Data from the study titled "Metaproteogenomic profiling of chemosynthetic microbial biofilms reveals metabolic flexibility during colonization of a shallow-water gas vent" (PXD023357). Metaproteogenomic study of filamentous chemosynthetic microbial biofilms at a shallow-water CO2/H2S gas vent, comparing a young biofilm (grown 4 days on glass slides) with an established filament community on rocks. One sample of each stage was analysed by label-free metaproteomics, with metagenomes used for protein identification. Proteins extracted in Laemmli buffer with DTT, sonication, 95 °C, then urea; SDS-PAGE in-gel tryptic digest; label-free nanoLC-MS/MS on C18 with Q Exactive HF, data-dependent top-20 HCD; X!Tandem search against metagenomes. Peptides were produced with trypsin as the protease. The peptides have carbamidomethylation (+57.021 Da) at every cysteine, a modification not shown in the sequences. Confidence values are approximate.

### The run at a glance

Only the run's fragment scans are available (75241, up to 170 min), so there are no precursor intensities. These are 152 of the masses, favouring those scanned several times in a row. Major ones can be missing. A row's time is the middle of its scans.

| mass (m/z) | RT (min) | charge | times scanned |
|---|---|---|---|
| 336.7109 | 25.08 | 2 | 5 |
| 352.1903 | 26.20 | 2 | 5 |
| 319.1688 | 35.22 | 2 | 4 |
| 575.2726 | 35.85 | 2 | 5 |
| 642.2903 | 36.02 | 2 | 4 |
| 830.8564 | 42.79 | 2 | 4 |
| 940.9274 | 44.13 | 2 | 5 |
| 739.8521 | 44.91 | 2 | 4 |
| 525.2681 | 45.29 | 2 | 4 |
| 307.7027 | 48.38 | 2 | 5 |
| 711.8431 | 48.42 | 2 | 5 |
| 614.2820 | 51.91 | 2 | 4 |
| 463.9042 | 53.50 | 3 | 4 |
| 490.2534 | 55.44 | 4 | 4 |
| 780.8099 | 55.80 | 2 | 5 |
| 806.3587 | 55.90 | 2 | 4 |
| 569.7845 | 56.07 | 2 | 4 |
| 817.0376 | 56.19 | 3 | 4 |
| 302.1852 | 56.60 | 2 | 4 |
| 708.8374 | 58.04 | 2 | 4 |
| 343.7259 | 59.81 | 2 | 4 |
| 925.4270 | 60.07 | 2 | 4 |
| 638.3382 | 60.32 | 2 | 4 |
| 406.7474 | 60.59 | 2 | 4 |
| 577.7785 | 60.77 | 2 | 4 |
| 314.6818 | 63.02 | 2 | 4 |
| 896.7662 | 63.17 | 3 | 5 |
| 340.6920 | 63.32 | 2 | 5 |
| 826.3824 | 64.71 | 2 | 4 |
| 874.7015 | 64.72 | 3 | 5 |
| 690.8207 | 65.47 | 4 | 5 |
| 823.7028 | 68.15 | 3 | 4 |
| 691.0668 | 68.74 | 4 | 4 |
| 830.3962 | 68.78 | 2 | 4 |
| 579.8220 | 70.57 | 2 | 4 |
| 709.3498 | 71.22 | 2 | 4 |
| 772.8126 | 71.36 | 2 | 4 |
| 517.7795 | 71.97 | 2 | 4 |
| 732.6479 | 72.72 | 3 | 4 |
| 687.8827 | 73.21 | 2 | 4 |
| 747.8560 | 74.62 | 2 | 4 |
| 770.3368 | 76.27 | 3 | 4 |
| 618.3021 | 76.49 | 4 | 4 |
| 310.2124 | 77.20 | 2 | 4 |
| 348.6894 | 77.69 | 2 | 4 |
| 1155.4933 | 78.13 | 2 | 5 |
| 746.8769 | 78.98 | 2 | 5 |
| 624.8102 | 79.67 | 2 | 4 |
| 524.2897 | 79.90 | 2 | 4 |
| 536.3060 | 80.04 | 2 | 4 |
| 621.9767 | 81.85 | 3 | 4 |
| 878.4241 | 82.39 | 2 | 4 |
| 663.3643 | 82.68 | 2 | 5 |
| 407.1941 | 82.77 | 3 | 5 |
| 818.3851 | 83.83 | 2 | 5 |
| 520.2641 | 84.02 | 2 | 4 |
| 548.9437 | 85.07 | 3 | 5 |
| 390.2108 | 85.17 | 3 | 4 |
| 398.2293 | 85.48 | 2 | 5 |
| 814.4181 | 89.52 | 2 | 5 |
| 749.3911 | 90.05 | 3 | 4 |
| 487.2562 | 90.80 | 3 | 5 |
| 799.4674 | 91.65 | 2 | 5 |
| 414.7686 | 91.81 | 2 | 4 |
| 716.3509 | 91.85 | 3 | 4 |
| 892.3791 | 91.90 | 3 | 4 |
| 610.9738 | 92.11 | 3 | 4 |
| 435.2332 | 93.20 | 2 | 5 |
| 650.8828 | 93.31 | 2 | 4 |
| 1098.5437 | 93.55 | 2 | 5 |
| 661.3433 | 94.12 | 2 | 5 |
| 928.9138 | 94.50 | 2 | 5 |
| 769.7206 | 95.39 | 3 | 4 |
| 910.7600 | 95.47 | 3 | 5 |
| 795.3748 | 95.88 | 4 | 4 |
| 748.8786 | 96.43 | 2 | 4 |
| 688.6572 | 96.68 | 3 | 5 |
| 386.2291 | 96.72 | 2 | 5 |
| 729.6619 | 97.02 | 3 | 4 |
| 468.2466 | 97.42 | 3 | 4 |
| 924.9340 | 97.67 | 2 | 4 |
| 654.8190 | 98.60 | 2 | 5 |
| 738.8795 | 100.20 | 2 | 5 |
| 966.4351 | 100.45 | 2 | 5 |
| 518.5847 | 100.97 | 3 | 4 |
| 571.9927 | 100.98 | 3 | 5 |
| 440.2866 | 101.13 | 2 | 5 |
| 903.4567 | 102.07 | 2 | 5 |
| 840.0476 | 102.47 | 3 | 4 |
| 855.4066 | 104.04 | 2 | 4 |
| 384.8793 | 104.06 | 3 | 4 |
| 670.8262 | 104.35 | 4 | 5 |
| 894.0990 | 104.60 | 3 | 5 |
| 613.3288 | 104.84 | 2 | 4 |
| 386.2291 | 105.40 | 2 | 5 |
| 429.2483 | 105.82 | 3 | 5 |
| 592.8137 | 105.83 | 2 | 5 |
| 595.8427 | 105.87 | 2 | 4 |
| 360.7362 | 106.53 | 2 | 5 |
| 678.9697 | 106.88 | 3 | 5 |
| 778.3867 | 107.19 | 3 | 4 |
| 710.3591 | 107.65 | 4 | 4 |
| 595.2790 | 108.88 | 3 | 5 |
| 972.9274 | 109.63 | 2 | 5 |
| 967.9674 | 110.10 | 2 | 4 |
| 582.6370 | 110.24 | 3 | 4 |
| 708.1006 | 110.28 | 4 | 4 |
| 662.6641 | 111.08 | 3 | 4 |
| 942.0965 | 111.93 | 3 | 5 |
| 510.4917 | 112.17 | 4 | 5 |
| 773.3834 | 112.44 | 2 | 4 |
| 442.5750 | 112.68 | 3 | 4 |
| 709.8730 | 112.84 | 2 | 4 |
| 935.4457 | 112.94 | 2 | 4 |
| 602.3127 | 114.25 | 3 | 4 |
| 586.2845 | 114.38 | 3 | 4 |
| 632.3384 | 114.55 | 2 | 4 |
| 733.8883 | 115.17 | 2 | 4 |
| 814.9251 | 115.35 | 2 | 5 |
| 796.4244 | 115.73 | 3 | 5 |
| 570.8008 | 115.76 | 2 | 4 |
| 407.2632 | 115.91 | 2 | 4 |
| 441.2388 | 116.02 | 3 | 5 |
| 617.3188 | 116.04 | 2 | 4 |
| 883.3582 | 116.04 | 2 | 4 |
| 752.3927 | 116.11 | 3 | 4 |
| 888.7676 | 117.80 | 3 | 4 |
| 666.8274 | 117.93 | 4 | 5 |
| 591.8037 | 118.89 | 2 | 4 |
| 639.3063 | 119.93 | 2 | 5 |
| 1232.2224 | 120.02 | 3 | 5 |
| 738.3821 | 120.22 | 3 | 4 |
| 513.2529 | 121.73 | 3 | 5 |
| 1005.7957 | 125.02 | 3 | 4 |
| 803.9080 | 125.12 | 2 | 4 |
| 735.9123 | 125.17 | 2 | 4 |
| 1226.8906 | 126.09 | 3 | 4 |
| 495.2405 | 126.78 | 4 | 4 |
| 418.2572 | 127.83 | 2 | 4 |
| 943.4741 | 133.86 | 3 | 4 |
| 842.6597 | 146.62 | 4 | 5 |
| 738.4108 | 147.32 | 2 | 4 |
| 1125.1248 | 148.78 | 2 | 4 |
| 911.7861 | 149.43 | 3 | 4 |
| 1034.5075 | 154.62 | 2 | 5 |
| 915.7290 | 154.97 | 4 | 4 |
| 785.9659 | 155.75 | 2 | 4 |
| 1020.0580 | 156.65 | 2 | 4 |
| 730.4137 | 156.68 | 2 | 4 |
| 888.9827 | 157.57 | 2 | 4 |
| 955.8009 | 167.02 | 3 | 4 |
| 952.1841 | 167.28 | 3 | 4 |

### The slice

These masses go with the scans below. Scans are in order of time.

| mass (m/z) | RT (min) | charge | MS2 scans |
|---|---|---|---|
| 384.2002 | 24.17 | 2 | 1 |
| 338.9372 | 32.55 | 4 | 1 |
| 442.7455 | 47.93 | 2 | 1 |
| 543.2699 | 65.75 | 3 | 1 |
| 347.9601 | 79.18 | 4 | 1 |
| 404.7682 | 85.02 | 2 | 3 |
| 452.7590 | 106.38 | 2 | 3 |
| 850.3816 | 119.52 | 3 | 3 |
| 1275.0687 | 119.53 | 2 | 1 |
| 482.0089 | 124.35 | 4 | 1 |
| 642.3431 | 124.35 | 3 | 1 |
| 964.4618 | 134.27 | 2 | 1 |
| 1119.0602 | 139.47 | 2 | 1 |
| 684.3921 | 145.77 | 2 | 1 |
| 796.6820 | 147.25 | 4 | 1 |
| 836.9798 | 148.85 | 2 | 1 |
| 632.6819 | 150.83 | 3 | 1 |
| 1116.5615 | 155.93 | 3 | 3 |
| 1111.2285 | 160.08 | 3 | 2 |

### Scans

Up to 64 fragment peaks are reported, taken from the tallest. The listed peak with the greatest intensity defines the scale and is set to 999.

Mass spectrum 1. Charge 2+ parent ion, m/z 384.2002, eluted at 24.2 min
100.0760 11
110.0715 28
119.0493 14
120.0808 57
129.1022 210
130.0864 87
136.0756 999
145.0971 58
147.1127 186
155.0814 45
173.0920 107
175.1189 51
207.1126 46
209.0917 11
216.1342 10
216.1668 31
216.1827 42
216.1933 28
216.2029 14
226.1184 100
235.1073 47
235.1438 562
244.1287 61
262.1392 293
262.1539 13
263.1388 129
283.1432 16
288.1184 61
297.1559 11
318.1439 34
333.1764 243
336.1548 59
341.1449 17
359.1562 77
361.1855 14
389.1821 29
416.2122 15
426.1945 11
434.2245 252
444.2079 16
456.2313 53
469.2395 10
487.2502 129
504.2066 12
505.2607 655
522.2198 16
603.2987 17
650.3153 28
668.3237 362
Proposed peptide: VYATADK
How sure: probable
Fragment annotation: 129.1022 is y1-H2O, 130.0864 is y1-NH3, 136.0756 is Imm-Y, 145.0971 is int(AT-CO), 147.1127 is y1, 155.0814 is int(AT-H2O), 173.0920 is int(AT), 207.1126 is int(YA-CO), 235.1073 is int(YA), 235.1438 is a2, 244.1287 is y2-H2O, 262.1392 is y2, 263.1388 is b2, 288.1184 is int(TAD), 318.1439 is int(YAT-H2O), 333.1764 is y3, 336.1548 is int(YAT), 359.1562 is int(ATAD), 416.2122 is y4-H2O, 434.2245 is y4, 487.2502 is y5-H2O, 505.2607 is y5, 650.3153 is y6-H2O, 668.3237 is y6

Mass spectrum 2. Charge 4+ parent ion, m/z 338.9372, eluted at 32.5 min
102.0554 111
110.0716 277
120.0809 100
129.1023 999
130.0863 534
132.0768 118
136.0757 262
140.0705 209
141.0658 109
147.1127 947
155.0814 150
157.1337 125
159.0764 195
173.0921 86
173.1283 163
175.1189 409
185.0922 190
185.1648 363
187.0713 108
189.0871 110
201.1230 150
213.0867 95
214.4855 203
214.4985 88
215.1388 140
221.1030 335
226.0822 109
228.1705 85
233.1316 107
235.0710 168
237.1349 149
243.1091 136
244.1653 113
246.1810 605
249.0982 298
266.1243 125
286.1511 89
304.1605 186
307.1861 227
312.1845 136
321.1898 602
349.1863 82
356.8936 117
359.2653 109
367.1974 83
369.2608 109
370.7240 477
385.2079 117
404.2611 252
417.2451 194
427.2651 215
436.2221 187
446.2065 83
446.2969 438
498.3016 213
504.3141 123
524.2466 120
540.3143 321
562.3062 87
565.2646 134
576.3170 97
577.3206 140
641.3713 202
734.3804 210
Proposed peptide: NQADALVHQTKK
How sure: confident
Fragment annotation: 110.0716 is Imm-H, 129.1023 is y1-H2O, 130.0863 is y1-NH3, 147.1127 is y1, 226.0822 is b2-NH3, 243.1091 is b2, 286.1511 is a3, 312.1845 is y5-H2O++, 321.1898 is y5++, 370.7240 is y6++, 427.2651 is y7++, 504.3141 is y4, 641.3713 is y5

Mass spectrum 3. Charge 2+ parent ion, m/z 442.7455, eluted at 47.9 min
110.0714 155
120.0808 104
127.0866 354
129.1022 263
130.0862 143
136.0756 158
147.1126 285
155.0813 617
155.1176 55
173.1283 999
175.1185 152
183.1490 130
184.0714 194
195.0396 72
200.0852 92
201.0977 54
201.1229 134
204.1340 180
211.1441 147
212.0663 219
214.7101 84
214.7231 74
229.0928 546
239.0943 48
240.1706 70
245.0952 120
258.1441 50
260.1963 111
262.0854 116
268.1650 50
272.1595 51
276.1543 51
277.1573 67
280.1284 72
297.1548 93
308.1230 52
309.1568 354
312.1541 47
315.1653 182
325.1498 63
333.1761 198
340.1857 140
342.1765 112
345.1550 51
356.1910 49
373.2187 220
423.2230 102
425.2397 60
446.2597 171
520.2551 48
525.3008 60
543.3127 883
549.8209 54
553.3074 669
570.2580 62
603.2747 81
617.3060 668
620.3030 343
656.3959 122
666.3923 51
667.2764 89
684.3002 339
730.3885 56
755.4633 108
Proposed peptide: NNIPLEGK
How sure: probable
Fragment annotation: 129.1022 is y1-H2O, 130.0862 is y1-NH3, 147.1126 is y1, 201.0977 is a2, 204.1340 is y2, 212.0663 is b2-NH3, 229.0928 is b2, 272.1595 is y5++, 315.1653 is y3-H2O, 325.1498 is b3-NH3, 333.1761 is y3, 340.1857 is int(PLE), 342.1765 is b3, 446.2597 is y4, 525.3008 is y5-H2O, 543.3127 is y5, 656.3959 is y6

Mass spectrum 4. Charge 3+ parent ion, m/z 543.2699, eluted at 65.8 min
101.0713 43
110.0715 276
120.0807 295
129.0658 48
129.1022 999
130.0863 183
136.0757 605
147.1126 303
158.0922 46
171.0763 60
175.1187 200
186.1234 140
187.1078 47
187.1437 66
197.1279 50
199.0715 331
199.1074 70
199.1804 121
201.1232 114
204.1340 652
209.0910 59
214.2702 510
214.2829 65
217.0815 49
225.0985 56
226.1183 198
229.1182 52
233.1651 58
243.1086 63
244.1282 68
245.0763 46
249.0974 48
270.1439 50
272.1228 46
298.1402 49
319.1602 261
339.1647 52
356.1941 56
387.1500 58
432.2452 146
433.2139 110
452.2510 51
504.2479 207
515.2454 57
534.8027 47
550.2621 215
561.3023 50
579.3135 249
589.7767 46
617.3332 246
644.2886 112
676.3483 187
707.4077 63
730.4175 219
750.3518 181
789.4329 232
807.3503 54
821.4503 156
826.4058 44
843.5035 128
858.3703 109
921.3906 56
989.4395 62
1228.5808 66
Proposed peptide: KDGVDEYNKFIDGK
How sure: confident
Fragment annotation: 120.0807 is Imm-F, 129.1022 is y1-H2O, 130.0863 is y1-NH3, 136.0757 is Imm-Y, 147.1126 is y1, 186.1234 is y2-H2O, 187.1078 is y2-NH3, 201.1232 is int(ID-CO), 204.1340 is y2, 217.0815 is int(DE-CO), 226.1183 is b2-H2O, 229.1182 is int(ID), 244.1282 is b2, 245.0763 is int(DE), 272.1228 is int(DGV), 319.1602 is y3, 387.1500 is int(DGVD), 432.2452 is y4, 515.2454 is b5, 561.3023 is y5-H2O, 579.3135 is y5, 589.7767 is b10-H2O++, 644.2886 is b6, 707.4077 is y6, 750.3518 is y13++, 807.3503 is b7, 821.4503 is y7, 921.3906 is b8, 1228.5808 is y10

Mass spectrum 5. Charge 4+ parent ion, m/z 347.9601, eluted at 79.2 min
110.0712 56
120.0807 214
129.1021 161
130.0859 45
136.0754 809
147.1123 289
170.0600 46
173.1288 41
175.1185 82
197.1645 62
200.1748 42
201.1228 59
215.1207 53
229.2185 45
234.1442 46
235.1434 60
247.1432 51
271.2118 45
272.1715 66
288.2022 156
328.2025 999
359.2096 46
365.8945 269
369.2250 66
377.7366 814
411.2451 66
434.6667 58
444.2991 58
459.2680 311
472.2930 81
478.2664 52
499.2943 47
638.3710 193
Proposed peptide: KVMLYVGGLRPR
How sure: confident
Fragment annotation: 136.0754 is Imm-Y, 175.1185 is y1, 200.1748 is a2, 272.1715 is y2, 328.2025 is y6++, 359.2096 is b3, 369.2250 is y7-NH3++, 377.7366 is y7++, 411.2451 is y3-NH3, 444.2991 is a4, 459.2680 is y8++, 472.2930 is b4, 638.3710 is y6-NH3

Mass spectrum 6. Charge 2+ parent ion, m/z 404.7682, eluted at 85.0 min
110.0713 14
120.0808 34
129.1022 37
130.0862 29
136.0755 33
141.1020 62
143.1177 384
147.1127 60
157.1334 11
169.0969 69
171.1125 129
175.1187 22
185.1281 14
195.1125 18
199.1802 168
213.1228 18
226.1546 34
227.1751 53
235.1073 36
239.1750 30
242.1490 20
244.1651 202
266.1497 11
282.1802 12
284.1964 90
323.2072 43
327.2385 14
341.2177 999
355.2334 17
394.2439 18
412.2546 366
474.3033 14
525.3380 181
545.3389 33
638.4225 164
Proposed peptide: GLIIAPPK
How sure: confident
Fragment annotation: 129.1022 is y1-H2O, 130.0862 is y1-NH3, 141.1020 is int(AP-CO), 143.1177 is a2, 147.1127 is y1, 157.1334 is int(IA-CO), 169.0969 is int(AP), 171.1125 is b2, 185.1281 is int(IA), 195.1125 is int(PP), 199.1802 is int(LI-CO), 226.1546 is y2-H2O, 227.1751 is int(LI), 244.1651 is y2, 266.1497 is int(APP), 282.1802 is int(IAP), 284.1964 is b3, 323.2072 is y3-H2O, 341.2177 is y3, 394.2439 is y4-H2O, 412.2546 is y4, 525.3380 is y5, 638.4225 is y6

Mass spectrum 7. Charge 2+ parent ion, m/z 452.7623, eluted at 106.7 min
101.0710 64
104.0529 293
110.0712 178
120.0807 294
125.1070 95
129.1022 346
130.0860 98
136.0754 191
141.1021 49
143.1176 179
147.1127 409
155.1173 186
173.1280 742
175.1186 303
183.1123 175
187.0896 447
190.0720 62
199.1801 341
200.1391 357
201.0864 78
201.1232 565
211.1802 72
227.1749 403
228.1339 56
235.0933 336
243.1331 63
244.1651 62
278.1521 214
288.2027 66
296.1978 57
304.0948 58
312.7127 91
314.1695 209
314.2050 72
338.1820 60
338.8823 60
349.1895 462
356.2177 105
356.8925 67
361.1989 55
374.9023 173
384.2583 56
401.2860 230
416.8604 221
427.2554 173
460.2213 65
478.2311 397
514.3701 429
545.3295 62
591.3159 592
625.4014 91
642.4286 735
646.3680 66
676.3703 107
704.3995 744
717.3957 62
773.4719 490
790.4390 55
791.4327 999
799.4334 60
Proposed peptide: LSLIEAMK
How sure: probable
Fragment annotation: 104.0529 is Imm-M, 129.1022 is y1-H2O, 130.0860 is y1-NH3, 147.1127 is y1, 173.1280 is a2, 183.1123 is b2-H2O, 199.1801 is int(LI-CO), 201.0864 is int(EA), 201.1232 is b2, 227.1749 is int(LI), 243.1331 is int(IE), 278.1521 is y2, 296.1978 is b3-H2O, 314.1695 is int(IEA), 314.2050 is b3, 349.1895 is y3, 356.2177 is int(LIE), 427.2554 is int(LIEA), 460.2213 is y4-H2O, 478.2311 is y4, 591.3159 is y5, 704.3995 is y6, 791.4327 is y7

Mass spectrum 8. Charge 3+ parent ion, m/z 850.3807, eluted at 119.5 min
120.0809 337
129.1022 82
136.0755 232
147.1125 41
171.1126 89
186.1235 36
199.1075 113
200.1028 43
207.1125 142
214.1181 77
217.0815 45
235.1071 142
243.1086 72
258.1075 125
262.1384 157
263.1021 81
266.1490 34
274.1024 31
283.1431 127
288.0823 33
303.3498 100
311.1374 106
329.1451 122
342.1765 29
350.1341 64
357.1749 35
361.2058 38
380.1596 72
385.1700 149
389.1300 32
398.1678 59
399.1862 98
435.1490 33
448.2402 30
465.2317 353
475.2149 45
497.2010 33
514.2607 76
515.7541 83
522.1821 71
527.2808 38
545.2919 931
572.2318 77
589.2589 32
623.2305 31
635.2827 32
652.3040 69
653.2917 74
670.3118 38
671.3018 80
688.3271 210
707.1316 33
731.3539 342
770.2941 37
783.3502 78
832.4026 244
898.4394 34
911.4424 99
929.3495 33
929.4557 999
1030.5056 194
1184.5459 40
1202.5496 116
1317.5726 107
Proposed peptide: SSTAQNVYFSFDGDTPTGEPSVDK
How sure: confident
Fragment annotation: 120.0809 is Imm-F, 129.1022 is y1-H2O, 136.0755 is Imm-Y, 147.1125 is y1, 171.1126 is int(TP-CO), 186.1235 is int(NV-CO), 199.1075 is int(TP), 200.1028 is int(AQ), 207.1125 is int(FS-CO), 214.1181 is int(NV), 217.0815 is int(DT), 235.1071 is int(FS), 243.1086 is int(QN), 258.1075 is b3-H2O, 262.1384 is y2, 263.1021 is int(FD), 274.1024 is int(GDT), 283.1431 is int(YF-CO), 288.0823 is int(DGD), 311.1374 is int(YF), 329.1451 is b4-H2O, 342.1765 is int(QNV), 350.1341 is int(SFD), 357.1749 is y7-H2O++, 361.2058 is y3, 380.1596 is int(YFS-H2O), 385.1700 is int(PTGE), 389.1300 is int(DGDT), 398.1678 is int(YFS), 399.1862 is int(PSVD), 435.1490 is int(FDGD), 448.2402 is y4, 465.2317 is y9++, 475.2149 is b5, 497.2010 is int(FSFD), 515.7541 is y10++, 527.2808 is y5-H2O, 545.2919 is y5, 572.2318 is b6-NH3, 589.2589 is b6, 670.3118 is b7-H2O, 671.3018 is b7-NH3, 688.3271 is b7, 731.3539 is y7, 832.4026 is y8, 911.4424 is y9-H2O, 929.4557 is y9, 1030.5056 is y10, 1184.5459 is y12-H2O, 1202.5496 is y12, 1317.5726 is y13

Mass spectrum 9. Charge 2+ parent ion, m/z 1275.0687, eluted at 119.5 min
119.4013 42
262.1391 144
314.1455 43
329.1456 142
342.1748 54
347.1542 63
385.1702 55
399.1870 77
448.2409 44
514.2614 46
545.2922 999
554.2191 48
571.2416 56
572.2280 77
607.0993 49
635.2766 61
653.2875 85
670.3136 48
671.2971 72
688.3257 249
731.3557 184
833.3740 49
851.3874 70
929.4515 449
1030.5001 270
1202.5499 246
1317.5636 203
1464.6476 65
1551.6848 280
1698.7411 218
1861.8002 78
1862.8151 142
The same neutral mass as scan 8, in a different charge state and at about the same time. Recurring here: that scan's y2, y4, y5, y7, y9, y10, y12 and y13.
Proposed peptide: SSTAQNVYFSFDGDTPTGEPSVDK
How sure: confident
Fragment annotation: 262.1391 is y2, 314.1455 is int(AQN), 329.1456 is b4-H2O, 342.1748 is int(QNV), 347.1542 is b4, 385.1702 is int(PTGE), 399.1870 is int(PSVD), 448.2409 is y4, 545.2922 is y5, 571.2416 is b6-H2O, 572.2280 is b6-NH3, 670.3136 is b7-H2O, 671.2971 is b7-NH3, 688.3257 is b7, 731.3557 is y7, 833.3740 is b8-H2O, 851.3874 is b8, 929.4515 is y9, 1030.5001 is y10, 1202.5499 is y12, 1317.5636 is y13, 1464.6476 is y14, 1551.6848 is y15, 1698.7411 is y16, 1861.8002 is y17, 1862.8151 is y17 13C

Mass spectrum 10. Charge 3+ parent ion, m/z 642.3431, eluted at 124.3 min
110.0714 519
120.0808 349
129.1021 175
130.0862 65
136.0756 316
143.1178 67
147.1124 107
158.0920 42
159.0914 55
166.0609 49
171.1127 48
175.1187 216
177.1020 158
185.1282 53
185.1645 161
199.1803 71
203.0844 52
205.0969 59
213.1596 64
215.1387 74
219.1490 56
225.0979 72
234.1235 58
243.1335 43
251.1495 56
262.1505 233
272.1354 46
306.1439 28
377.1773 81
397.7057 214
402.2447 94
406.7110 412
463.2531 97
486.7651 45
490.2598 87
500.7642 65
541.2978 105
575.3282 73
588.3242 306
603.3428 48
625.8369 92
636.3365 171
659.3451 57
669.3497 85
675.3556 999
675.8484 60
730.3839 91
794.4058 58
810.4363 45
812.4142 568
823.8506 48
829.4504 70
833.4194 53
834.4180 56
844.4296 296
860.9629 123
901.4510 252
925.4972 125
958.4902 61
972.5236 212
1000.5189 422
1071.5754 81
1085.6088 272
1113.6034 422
Proposed peptide: GFTLRPGDGVIHSWLNR
How sure: confident
Fragment annotation: 110.0714 is Imm-H, 120.0808 is Imm-F, 158.0920 is y1-NH3, 159.0914 is Imm-W, 175.1187 is y1, 177.1020 is a2, 185.1645 is int(VI-CO), 205.0969 is b2, 213.1596 is int(VI), 215.1387 is int(TL), 225.0979 is int(HS), 251.1495 is int(IH), 272.1354 is y2-NH3, 306.1439 is b3, 397.7057 is y6-H2O++, 402.2447 is y3, 406.7110 is y6++, 463.2531 is y7++, 500.7642 is b10++, 541.2978 is y9++, 575.3282 is b5, 588.3242 is y4, 625.8369 is b12++, 636.3365 is p-H2O+++, 669.3497 is b13++, 675.3556 is y5, 675.8484 is y12++, 794.4058 is y6-H2O, 810.4363 is y14++, 812.4142 is y6, 844.4296 is b8, 860.9629 is y15++, 901.4510 is b9, 925.4972 is y7, 972.5236 is a10, 1000.5189 is b10, 1085.6088 is a11, 1113.6034 is b11

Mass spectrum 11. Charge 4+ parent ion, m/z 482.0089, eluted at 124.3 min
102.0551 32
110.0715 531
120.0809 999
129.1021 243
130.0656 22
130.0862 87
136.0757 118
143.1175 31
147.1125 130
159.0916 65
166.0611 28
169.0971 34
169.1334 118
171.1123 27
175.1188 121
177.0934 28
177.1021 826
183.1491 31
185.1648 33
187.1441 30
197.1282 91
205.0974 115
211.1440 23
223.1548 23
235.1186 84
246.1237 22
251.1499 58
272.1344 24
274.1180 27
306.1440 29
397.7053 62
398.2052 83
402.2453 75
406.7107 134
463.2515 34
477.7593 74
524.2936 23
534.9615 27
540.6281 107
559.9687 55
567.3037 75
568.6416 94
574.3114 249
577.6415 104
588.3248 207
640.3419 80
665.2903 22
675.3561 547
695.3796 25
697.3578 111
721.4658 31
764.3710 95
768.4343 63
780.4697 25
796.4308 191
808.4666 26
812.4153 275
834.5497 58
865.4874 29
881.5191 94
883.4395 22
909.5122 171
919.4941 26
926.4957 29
Same neutral mass as scan 10, at another charge and at about the same time. Shared peaks include scan 10's b3, y1, y3, y4, y5, y6, y6++ and y7++.
Proposed peptide: GFTLRPGDGVIHSWLNR
How sure: confident
Fragment annotation: 110.0715 is Imm-H, 120.0809 is Imm-F, 159.0916 is Imm-W, 175.1188 is y1, 177.1021 is a2, 205.0974 is b2, 223.1548 is int(IH-CO), 246.1237 is int(SW-CO), 251.1499 is int(IH), 272.1344 is y2-NH3, 274.1180 is int(SW), 306.1440 is b3, 397.7053 is y6-H2O++, 402.2453 is y3, 406.7107 is y6++, 463.2515 is y7++, 540.6281 is y14+++, 574.3114 is y15+++, 588.3248 is y4, 675.3561 is y5, 812.4153 is y6, 883.4395 is b9-H2O

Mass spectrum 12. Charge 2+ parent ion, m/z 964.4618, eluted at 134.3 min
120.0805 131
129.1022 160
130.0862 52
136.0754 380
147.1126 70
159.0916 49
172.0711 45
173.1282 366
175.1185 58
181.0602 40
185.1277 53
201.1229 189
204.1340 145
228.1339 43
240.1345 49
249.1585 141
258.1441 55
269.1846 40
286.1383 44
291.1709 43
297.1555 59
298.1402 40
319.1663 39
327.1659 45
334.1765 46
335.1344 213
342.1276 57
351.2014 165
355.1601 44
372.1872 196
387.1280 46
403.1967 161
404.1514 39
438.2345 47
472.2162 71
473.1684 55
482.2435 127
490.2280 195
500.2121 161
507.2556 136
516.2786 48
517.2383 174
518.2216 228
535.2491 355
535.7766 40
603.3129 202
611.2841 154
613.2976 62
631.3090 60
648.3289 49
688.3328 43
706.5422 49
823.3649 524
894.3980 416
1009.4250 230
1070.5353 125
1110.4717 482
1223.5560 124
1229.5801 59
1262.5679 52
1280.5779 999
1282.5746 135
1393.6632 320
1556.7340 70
Proposed peptide: SLGNYIGIADAPEEM[+15.9949]FGK
How sure: possible
Next best: SLGNYIGIADAP[+15.9949]EEMFGK, possible
The site of the modification is ambiguous.
Fragment annotation for the first candidate: 120.0805 is Imm-F, 129.1022 is y1-H2O, 130.0862 is y1-NH3, 136.0754 is Imm-Y, 147.1126 is y1, 172.0711 is int(GN), 173.1282 is a2, 185.1277 is int(IA), 201.1229 is b2, 204.1340 is y2, 240.1345 is b3-H2O, 258.1441 is b3, 298.1402 is int(APE), 334.1765 is y3-NH3, 335.1344 is int(GNY), 351.2014 is y3, 355.1601 is b4-NH3, 372.1872 is b4, 507.2556 is a5, 517.2383 is b5-H2O, 518.2216 is b5-NH3, 535.2491 is b5, 631.3090 is b6-NH3, 648.3289 is b6, 688.3328 is b7-NH3, 1110.4717 is y10, 1223.5560 is y11, 1262.5679 is y12-H2O, 1280.5779 is y12, 1393.6632 is y13, 1556.7340 is y14

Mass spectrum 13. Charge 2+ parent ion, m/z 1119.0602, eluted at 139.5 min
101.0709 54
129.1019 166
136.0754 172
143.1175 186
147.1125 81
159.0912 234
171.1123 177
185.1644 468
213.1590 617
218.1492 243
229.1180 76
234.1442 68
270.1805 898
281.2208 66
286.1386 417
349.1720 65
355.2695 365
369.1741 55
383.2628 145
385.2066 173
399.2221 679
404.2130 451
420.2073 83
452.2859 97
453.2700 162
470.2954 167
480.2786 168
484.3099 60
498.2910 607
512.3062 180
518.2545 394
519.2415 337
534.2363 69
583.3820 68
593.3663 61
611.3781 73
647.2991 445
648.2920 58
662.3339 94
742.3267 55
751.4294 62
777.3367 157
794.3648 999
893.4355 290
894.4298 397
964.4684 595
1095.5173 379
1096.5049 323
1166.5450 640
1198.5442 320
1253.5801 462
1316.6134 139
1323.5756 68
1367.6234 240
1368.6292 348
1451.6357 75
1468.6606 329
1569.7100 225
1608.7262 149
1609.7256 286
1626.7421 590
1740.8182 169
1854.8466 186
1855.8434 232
Proposed peptide: unassigned

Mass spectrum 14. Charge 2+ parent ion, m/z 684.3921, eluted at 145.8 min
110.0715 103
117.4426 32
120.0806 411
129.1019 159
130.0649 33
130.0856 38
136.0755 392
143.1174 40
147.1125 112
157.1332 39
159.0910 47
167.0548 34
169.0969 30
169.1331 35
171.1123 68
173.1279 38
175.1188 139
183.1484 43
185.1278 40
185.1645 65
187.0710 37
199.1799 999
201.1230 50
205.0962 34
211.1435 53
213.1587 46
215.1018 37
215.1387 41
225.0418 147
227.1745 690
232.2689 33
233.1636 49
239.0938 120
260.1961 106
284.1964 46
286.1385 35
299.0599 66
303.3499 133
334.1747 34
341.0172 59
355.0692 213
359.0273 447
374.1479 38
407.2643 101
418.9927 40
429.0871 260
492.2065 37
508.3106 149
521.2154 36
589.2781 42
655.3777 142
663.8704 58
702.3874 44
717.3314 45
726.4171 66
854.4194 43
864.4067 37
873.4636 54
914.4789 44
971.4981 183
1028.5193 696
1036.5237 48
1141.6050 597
Proposed peptide: IIIGGGMAFTFLK
How sure: confident
Fragment annotation: 120.0806 is Imm-F, 129.1019 is y1-H2O, 130.0856 is y1-NH3, 143.1174 is int(IG-CO), 147.1125 is y1, 171.1123 is int(IG), 199.1799 is a2, 227.1745 is b2, 260.1961 is y2, 284.1964 is int(IIG), 407.2643 is y3, 508.3106 is y4, 655.3777 is y5, 726.4171 is y6, 914.4789 is y8, 971.4981 is y9, 1028.5193 is y10, 1141.6050 is y11

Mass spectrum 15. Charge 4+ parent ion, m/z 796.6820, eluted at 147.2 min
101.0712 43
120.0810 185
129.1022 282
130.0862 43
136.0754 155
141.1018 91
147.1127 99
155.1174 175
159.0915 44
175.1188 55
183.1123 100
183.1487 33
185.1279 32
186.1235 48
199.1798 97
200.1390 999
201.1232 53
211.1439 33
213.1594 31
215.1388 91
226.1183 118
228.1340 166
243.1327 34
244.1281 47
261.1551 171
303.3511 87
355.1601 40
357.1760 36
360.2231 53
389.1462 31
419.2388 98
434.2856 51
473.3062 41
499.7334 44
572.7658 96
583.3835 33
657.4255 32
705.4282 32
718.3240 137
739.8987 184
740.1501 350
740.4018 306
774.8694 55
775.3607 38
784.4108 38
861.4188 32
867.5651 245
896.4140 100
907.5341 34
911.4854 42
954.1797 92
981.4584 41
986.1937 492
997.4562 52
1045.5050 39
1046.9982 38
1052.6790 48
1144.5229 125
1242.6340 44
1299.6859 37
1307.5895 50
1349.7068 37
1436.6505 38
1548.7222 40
Proposed peptide: no reliable match

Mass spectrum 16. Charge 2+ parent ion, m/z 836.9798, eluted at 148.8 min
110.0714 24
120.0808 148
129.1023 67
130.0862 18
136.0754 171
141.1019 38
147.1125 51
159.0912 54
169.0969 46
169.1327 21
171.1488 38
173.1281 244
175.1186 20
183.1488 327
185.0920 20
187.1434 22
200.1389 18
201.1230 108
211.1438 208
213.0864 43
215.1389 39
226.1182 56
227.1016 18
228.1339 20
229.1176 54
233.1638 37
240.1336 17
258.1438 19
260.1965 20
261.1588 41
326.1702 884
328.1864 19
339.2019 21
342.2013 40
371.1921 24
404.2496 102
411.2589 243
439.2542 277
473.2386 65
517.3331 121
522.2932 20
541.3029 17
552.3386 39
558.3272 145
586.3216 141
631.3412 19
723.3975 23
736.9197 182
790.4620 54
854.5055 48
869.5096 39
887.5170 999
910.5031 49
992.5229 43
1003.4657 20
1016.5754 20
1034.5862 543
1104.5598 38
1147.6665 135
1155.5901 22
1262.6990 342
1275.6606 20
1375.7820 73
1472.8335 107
Proposed peptide: TVPLDIFPSSVIGSLK
How sure: confident
Fragment annotation: 120.0808 is Imm-F, 129.1023 is y1-H2O, 130.0862 is y1-NH3, 147.1125 is y1, 173.1281 is a2, 183.1488 is int(PL-CO), 185.0920 is int(PS), 201.1230 is b2, 211.1438 is int(PL), 229.1176 is int(LD), 233.1638 is int(IF-CO), 240.1336 is int(IGS-H2O), 258.1438 is int(IGS), 260.1965 is y2, 261.1588 is int(IF), 326.1702 is int(PLD), 342.2013 is int(LDI), 371.1921 is int(PSSV), 404.2496 is y4, 411.2589 is b4, 439.2542 is int(PLDI), 473.2386 is int(DIFP), 517.3331 is y5, 586.3216 is int(PLDIF), 736.9197 is y14++, 790.4620 is y8, 869.5096 is y9-H2O, 887.5170 is y9, 1016.5754 is y10-H2O, 1034.5862 is y10, 1147.6665 is y11, 1262.6990 is y12, 1375.7820 is y13, 1472.8335 is y14

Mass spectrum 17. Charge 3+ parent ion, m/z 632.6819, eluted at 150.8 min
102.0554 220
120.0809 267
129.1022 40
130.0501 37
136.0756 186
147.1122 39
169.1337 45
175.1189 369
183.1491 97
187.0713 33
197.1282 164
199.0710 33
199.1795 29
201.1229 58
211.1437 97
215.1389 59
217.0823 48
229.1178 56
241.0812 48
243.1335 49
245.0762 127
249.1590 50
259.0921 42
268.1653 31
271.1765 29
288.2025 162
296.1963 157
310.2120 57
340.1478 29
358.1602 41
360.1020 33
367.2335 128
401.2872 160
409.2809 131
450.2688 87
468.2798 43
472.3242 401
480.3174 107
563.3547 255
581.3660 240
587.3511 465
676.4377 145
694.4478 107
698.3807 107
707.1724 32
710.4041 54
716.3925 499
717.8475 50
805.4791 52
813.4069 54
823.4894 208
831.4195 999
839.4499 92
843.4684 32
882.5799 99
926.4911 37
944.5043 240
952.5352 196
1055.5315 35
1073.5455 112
Proposed peptide: LPVVATLEELDEDALVR[+14.0157]
How sure: possible
Fragment annotation: 102.0554 is Imm-E, 169.1337 is int(PV-CO), 183.1491 is a2, 187.0713 is int(DA), 197.1282 is int(PV), 201.1229 is int(LD-CO), 211.1437 is b2, 215.1389 is int(TL), 217.0823 is int(DE-CO), 229.1178 is int(LD), 241.0812 is int(EE-H2O), 243.1335 is int(LE), 245.0762 is int(DE), 259.0921 is int(EE), 271.1765 is y2-NH3, 288.2025 is y2, 296.1963 is int(PVV), 310.2120 is b3, 340.1478 is int(ELD-H2O), 358.1602 is int(ELD), 360.1020 is int(DED), 367.2335 is int(PVVA), 401.2872 is y3, 409.2809 is b4, 468.2798 is int(PVVAT), 472.3242 is y4, 480.3174 is b5, 563.3547 is b6-H2O, 581.3660 is b6, 587.3511 is y5, 676.4377 is b7-H2O, 694.4478 is b7, 698.3807 is y6-H2O, 716.3925 is y6, 805.4791 is b8-H2O, 813.4069 is y7-H2O, 823.4894 is b8, 831.4195 is y7, 926.4911 is y8-H2O, 944.5043 is y8, 952.5352 is b9, 1055.5315 is y9-H2O, 1073.5455 is y9

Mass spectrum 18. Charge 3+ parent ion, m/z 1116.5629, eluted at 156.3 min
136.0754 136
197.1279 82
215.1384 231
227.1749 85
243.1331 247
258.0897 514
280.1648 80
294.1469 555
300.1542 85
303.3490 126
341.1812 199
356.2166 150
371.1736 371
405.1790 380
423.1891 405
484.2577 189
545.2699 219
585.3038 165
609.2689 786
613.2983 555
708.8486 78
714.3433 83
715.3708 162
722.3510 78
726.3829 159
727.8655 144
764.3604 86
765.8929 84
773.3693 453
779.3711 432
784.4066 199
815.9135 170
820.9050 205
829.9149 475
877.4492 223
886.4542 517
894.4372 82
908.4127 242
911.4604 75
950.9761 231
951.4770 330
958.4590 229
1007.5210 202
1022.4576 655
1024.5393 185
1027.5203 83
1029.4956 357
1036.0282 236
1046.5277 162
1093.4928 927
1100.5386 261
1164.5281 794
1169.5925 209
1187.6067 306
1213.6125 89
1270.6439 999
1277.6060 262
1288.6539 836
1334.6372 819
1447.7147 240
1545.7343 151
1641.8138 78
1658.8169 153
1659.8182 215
Proposed peptide: ELGPTYIHLYTPCILEIGLAANEGLWEM[+15.9949]K
How sure: confident
Fragment annotation: 136.0754 is Imm-Y, 215.1384 is a2, 227.1749 is int(IL), 243.1331 is b2, 258.0897 is int(PC), 294.1469 is y2, 300.1542 is b3, 356.2166 is int(ILE), 371.1736 is int(PCI), 405.1790 is y3-H2O, 423.1891 is y3, 484.2577 is int(PCIL), 545.2699 is y4-CH4SO, 585.3038 is b10-H2O++, 609.2689 is y4, 613.2983 is int(PCILE), 715.3708 is y6-CH4SO, 722.3510 is y5, 726.3829 is int(PCILEI), 764.3604 is b13-H2O++, 773.3693 is b13++, 779.3711 is y6, 820.9050 is b14-H2O++, 829.9149 is b14++, 877.4492 is b15-H2O++, 886.4542 is b15++, 908.4127 is y7, 911.4604 is b8, 950.9761 is b16++, 951.4770 is b16++ 13C, 958.4590 is y8-CH4SO, 1007.5210 is b17++, 1022.4576 is y8, 1024.5393 is b9, 1029.4956 is y9-CH4SO, 1036.0282 is b18++, 1093.4928 is y9, 1100.5386 is y10-CH4SO, 1164.5281 is y10, 1169.5925 is b10-H2O, 1187.6067 is b10, 1213.6125 is y11-CH4SO, 1270.6439 is b11-H2O, 1277.6060 is y11, 1288.6539 is b11, 1334.6372 is y12, 1447.7147 is y13, 1545.7343 is b13, 1658.8169 is b14, 1659.8182 is b14 13C

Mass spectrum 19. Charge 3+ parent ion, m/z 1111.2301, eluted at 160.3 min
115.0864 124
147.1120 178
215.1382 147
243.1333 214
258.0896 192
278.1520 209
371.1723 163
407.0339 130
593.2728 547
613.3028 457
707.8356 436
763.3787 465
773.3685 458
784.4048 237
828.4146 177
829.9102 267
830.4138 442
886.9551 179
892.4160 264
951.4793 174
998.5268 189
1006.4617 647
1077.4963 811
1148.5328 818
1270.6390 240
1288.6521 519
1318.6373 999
Against scan 18, the neutral mass is about 16.00 Da lighter. Shared peaks include that scan's b2, b11, b13++ and b14++. Shifted by that mass: scan 18's y2 to 278.1520, y4 to 593.2728, y6 to 763.3787, y7 to 892.4160, y8 to 1006.4617.
Proposed peptide: ELGPTYIHLYTPCILEIGLAANEGLWEMK
How sure: probable
Fragment annotation: 147.1120 is y1, 215.1382 is a2, 243.1333 is b2, 258.0896 is int(PC), 278.1520 is y2, 371.1723 is int(PCI), 593.2728 is y4, 763.3787 is y6, 773.3685 is b13++, 828.4146 is y15-H2O++, 829.9102 is b14++, 830.4138 is b14++ 13C, 892.4160 is y7, 1006.4617 is y8, 1077.4963 is y9, 1148.5328 is y10, 1270.6390 is b11-H2O, 1288.6521 is b11, 1318.6373 is y12

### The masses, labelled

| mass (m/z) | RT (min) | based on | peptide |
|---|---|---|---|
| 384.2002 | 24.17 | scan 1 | VYATADK |
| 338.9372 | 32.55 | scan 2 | NQADALVHQTKK |
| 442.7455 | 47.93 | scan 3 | NNIPLEGK |
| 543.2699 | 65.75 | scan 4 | KDGVDEYNKFIDGK |
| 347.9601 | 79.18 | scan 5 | KVMLYVGGLRPR |
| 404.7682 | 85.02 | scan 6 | GLIIAPPK |
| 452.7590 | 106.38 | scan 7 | LSLIEAMK |
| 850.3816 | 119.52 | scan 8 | SSTAQNVYFSFDGDTPTGEPSVDK |
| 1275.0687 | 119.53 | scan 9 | SSTAQNVYFSFDGDTPTGEPSVDK |
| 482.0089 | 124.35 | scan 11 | GFTLRPGDGVIHSWLNR |
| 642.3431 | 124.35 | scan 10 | GFTLRPGDGVIHSWLNR |
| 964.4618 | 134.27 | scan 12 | SLGNYIGIADAPEEM[+15.9949]FGK (site uncertain) |
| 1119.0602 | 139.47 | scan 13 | unassigned |
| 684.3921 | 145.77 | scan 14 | IIIGGGMAFTFLK |
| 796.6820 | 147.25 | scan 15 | unassigned |
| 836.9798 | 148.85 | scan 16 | TVPLDIFPSSVIGSLK |
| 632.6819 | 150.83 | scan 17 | LPVVATLEELDEDALVR[+14.0157] (only a guess) |
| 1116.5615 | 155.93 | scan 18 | ELGPTYIHLYTPCILEIGLAANEGLWEM[+15.9949]K |
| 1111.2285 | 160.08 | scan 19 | ELGPTYIHLYTPCILEIGLAANEGLWEMK |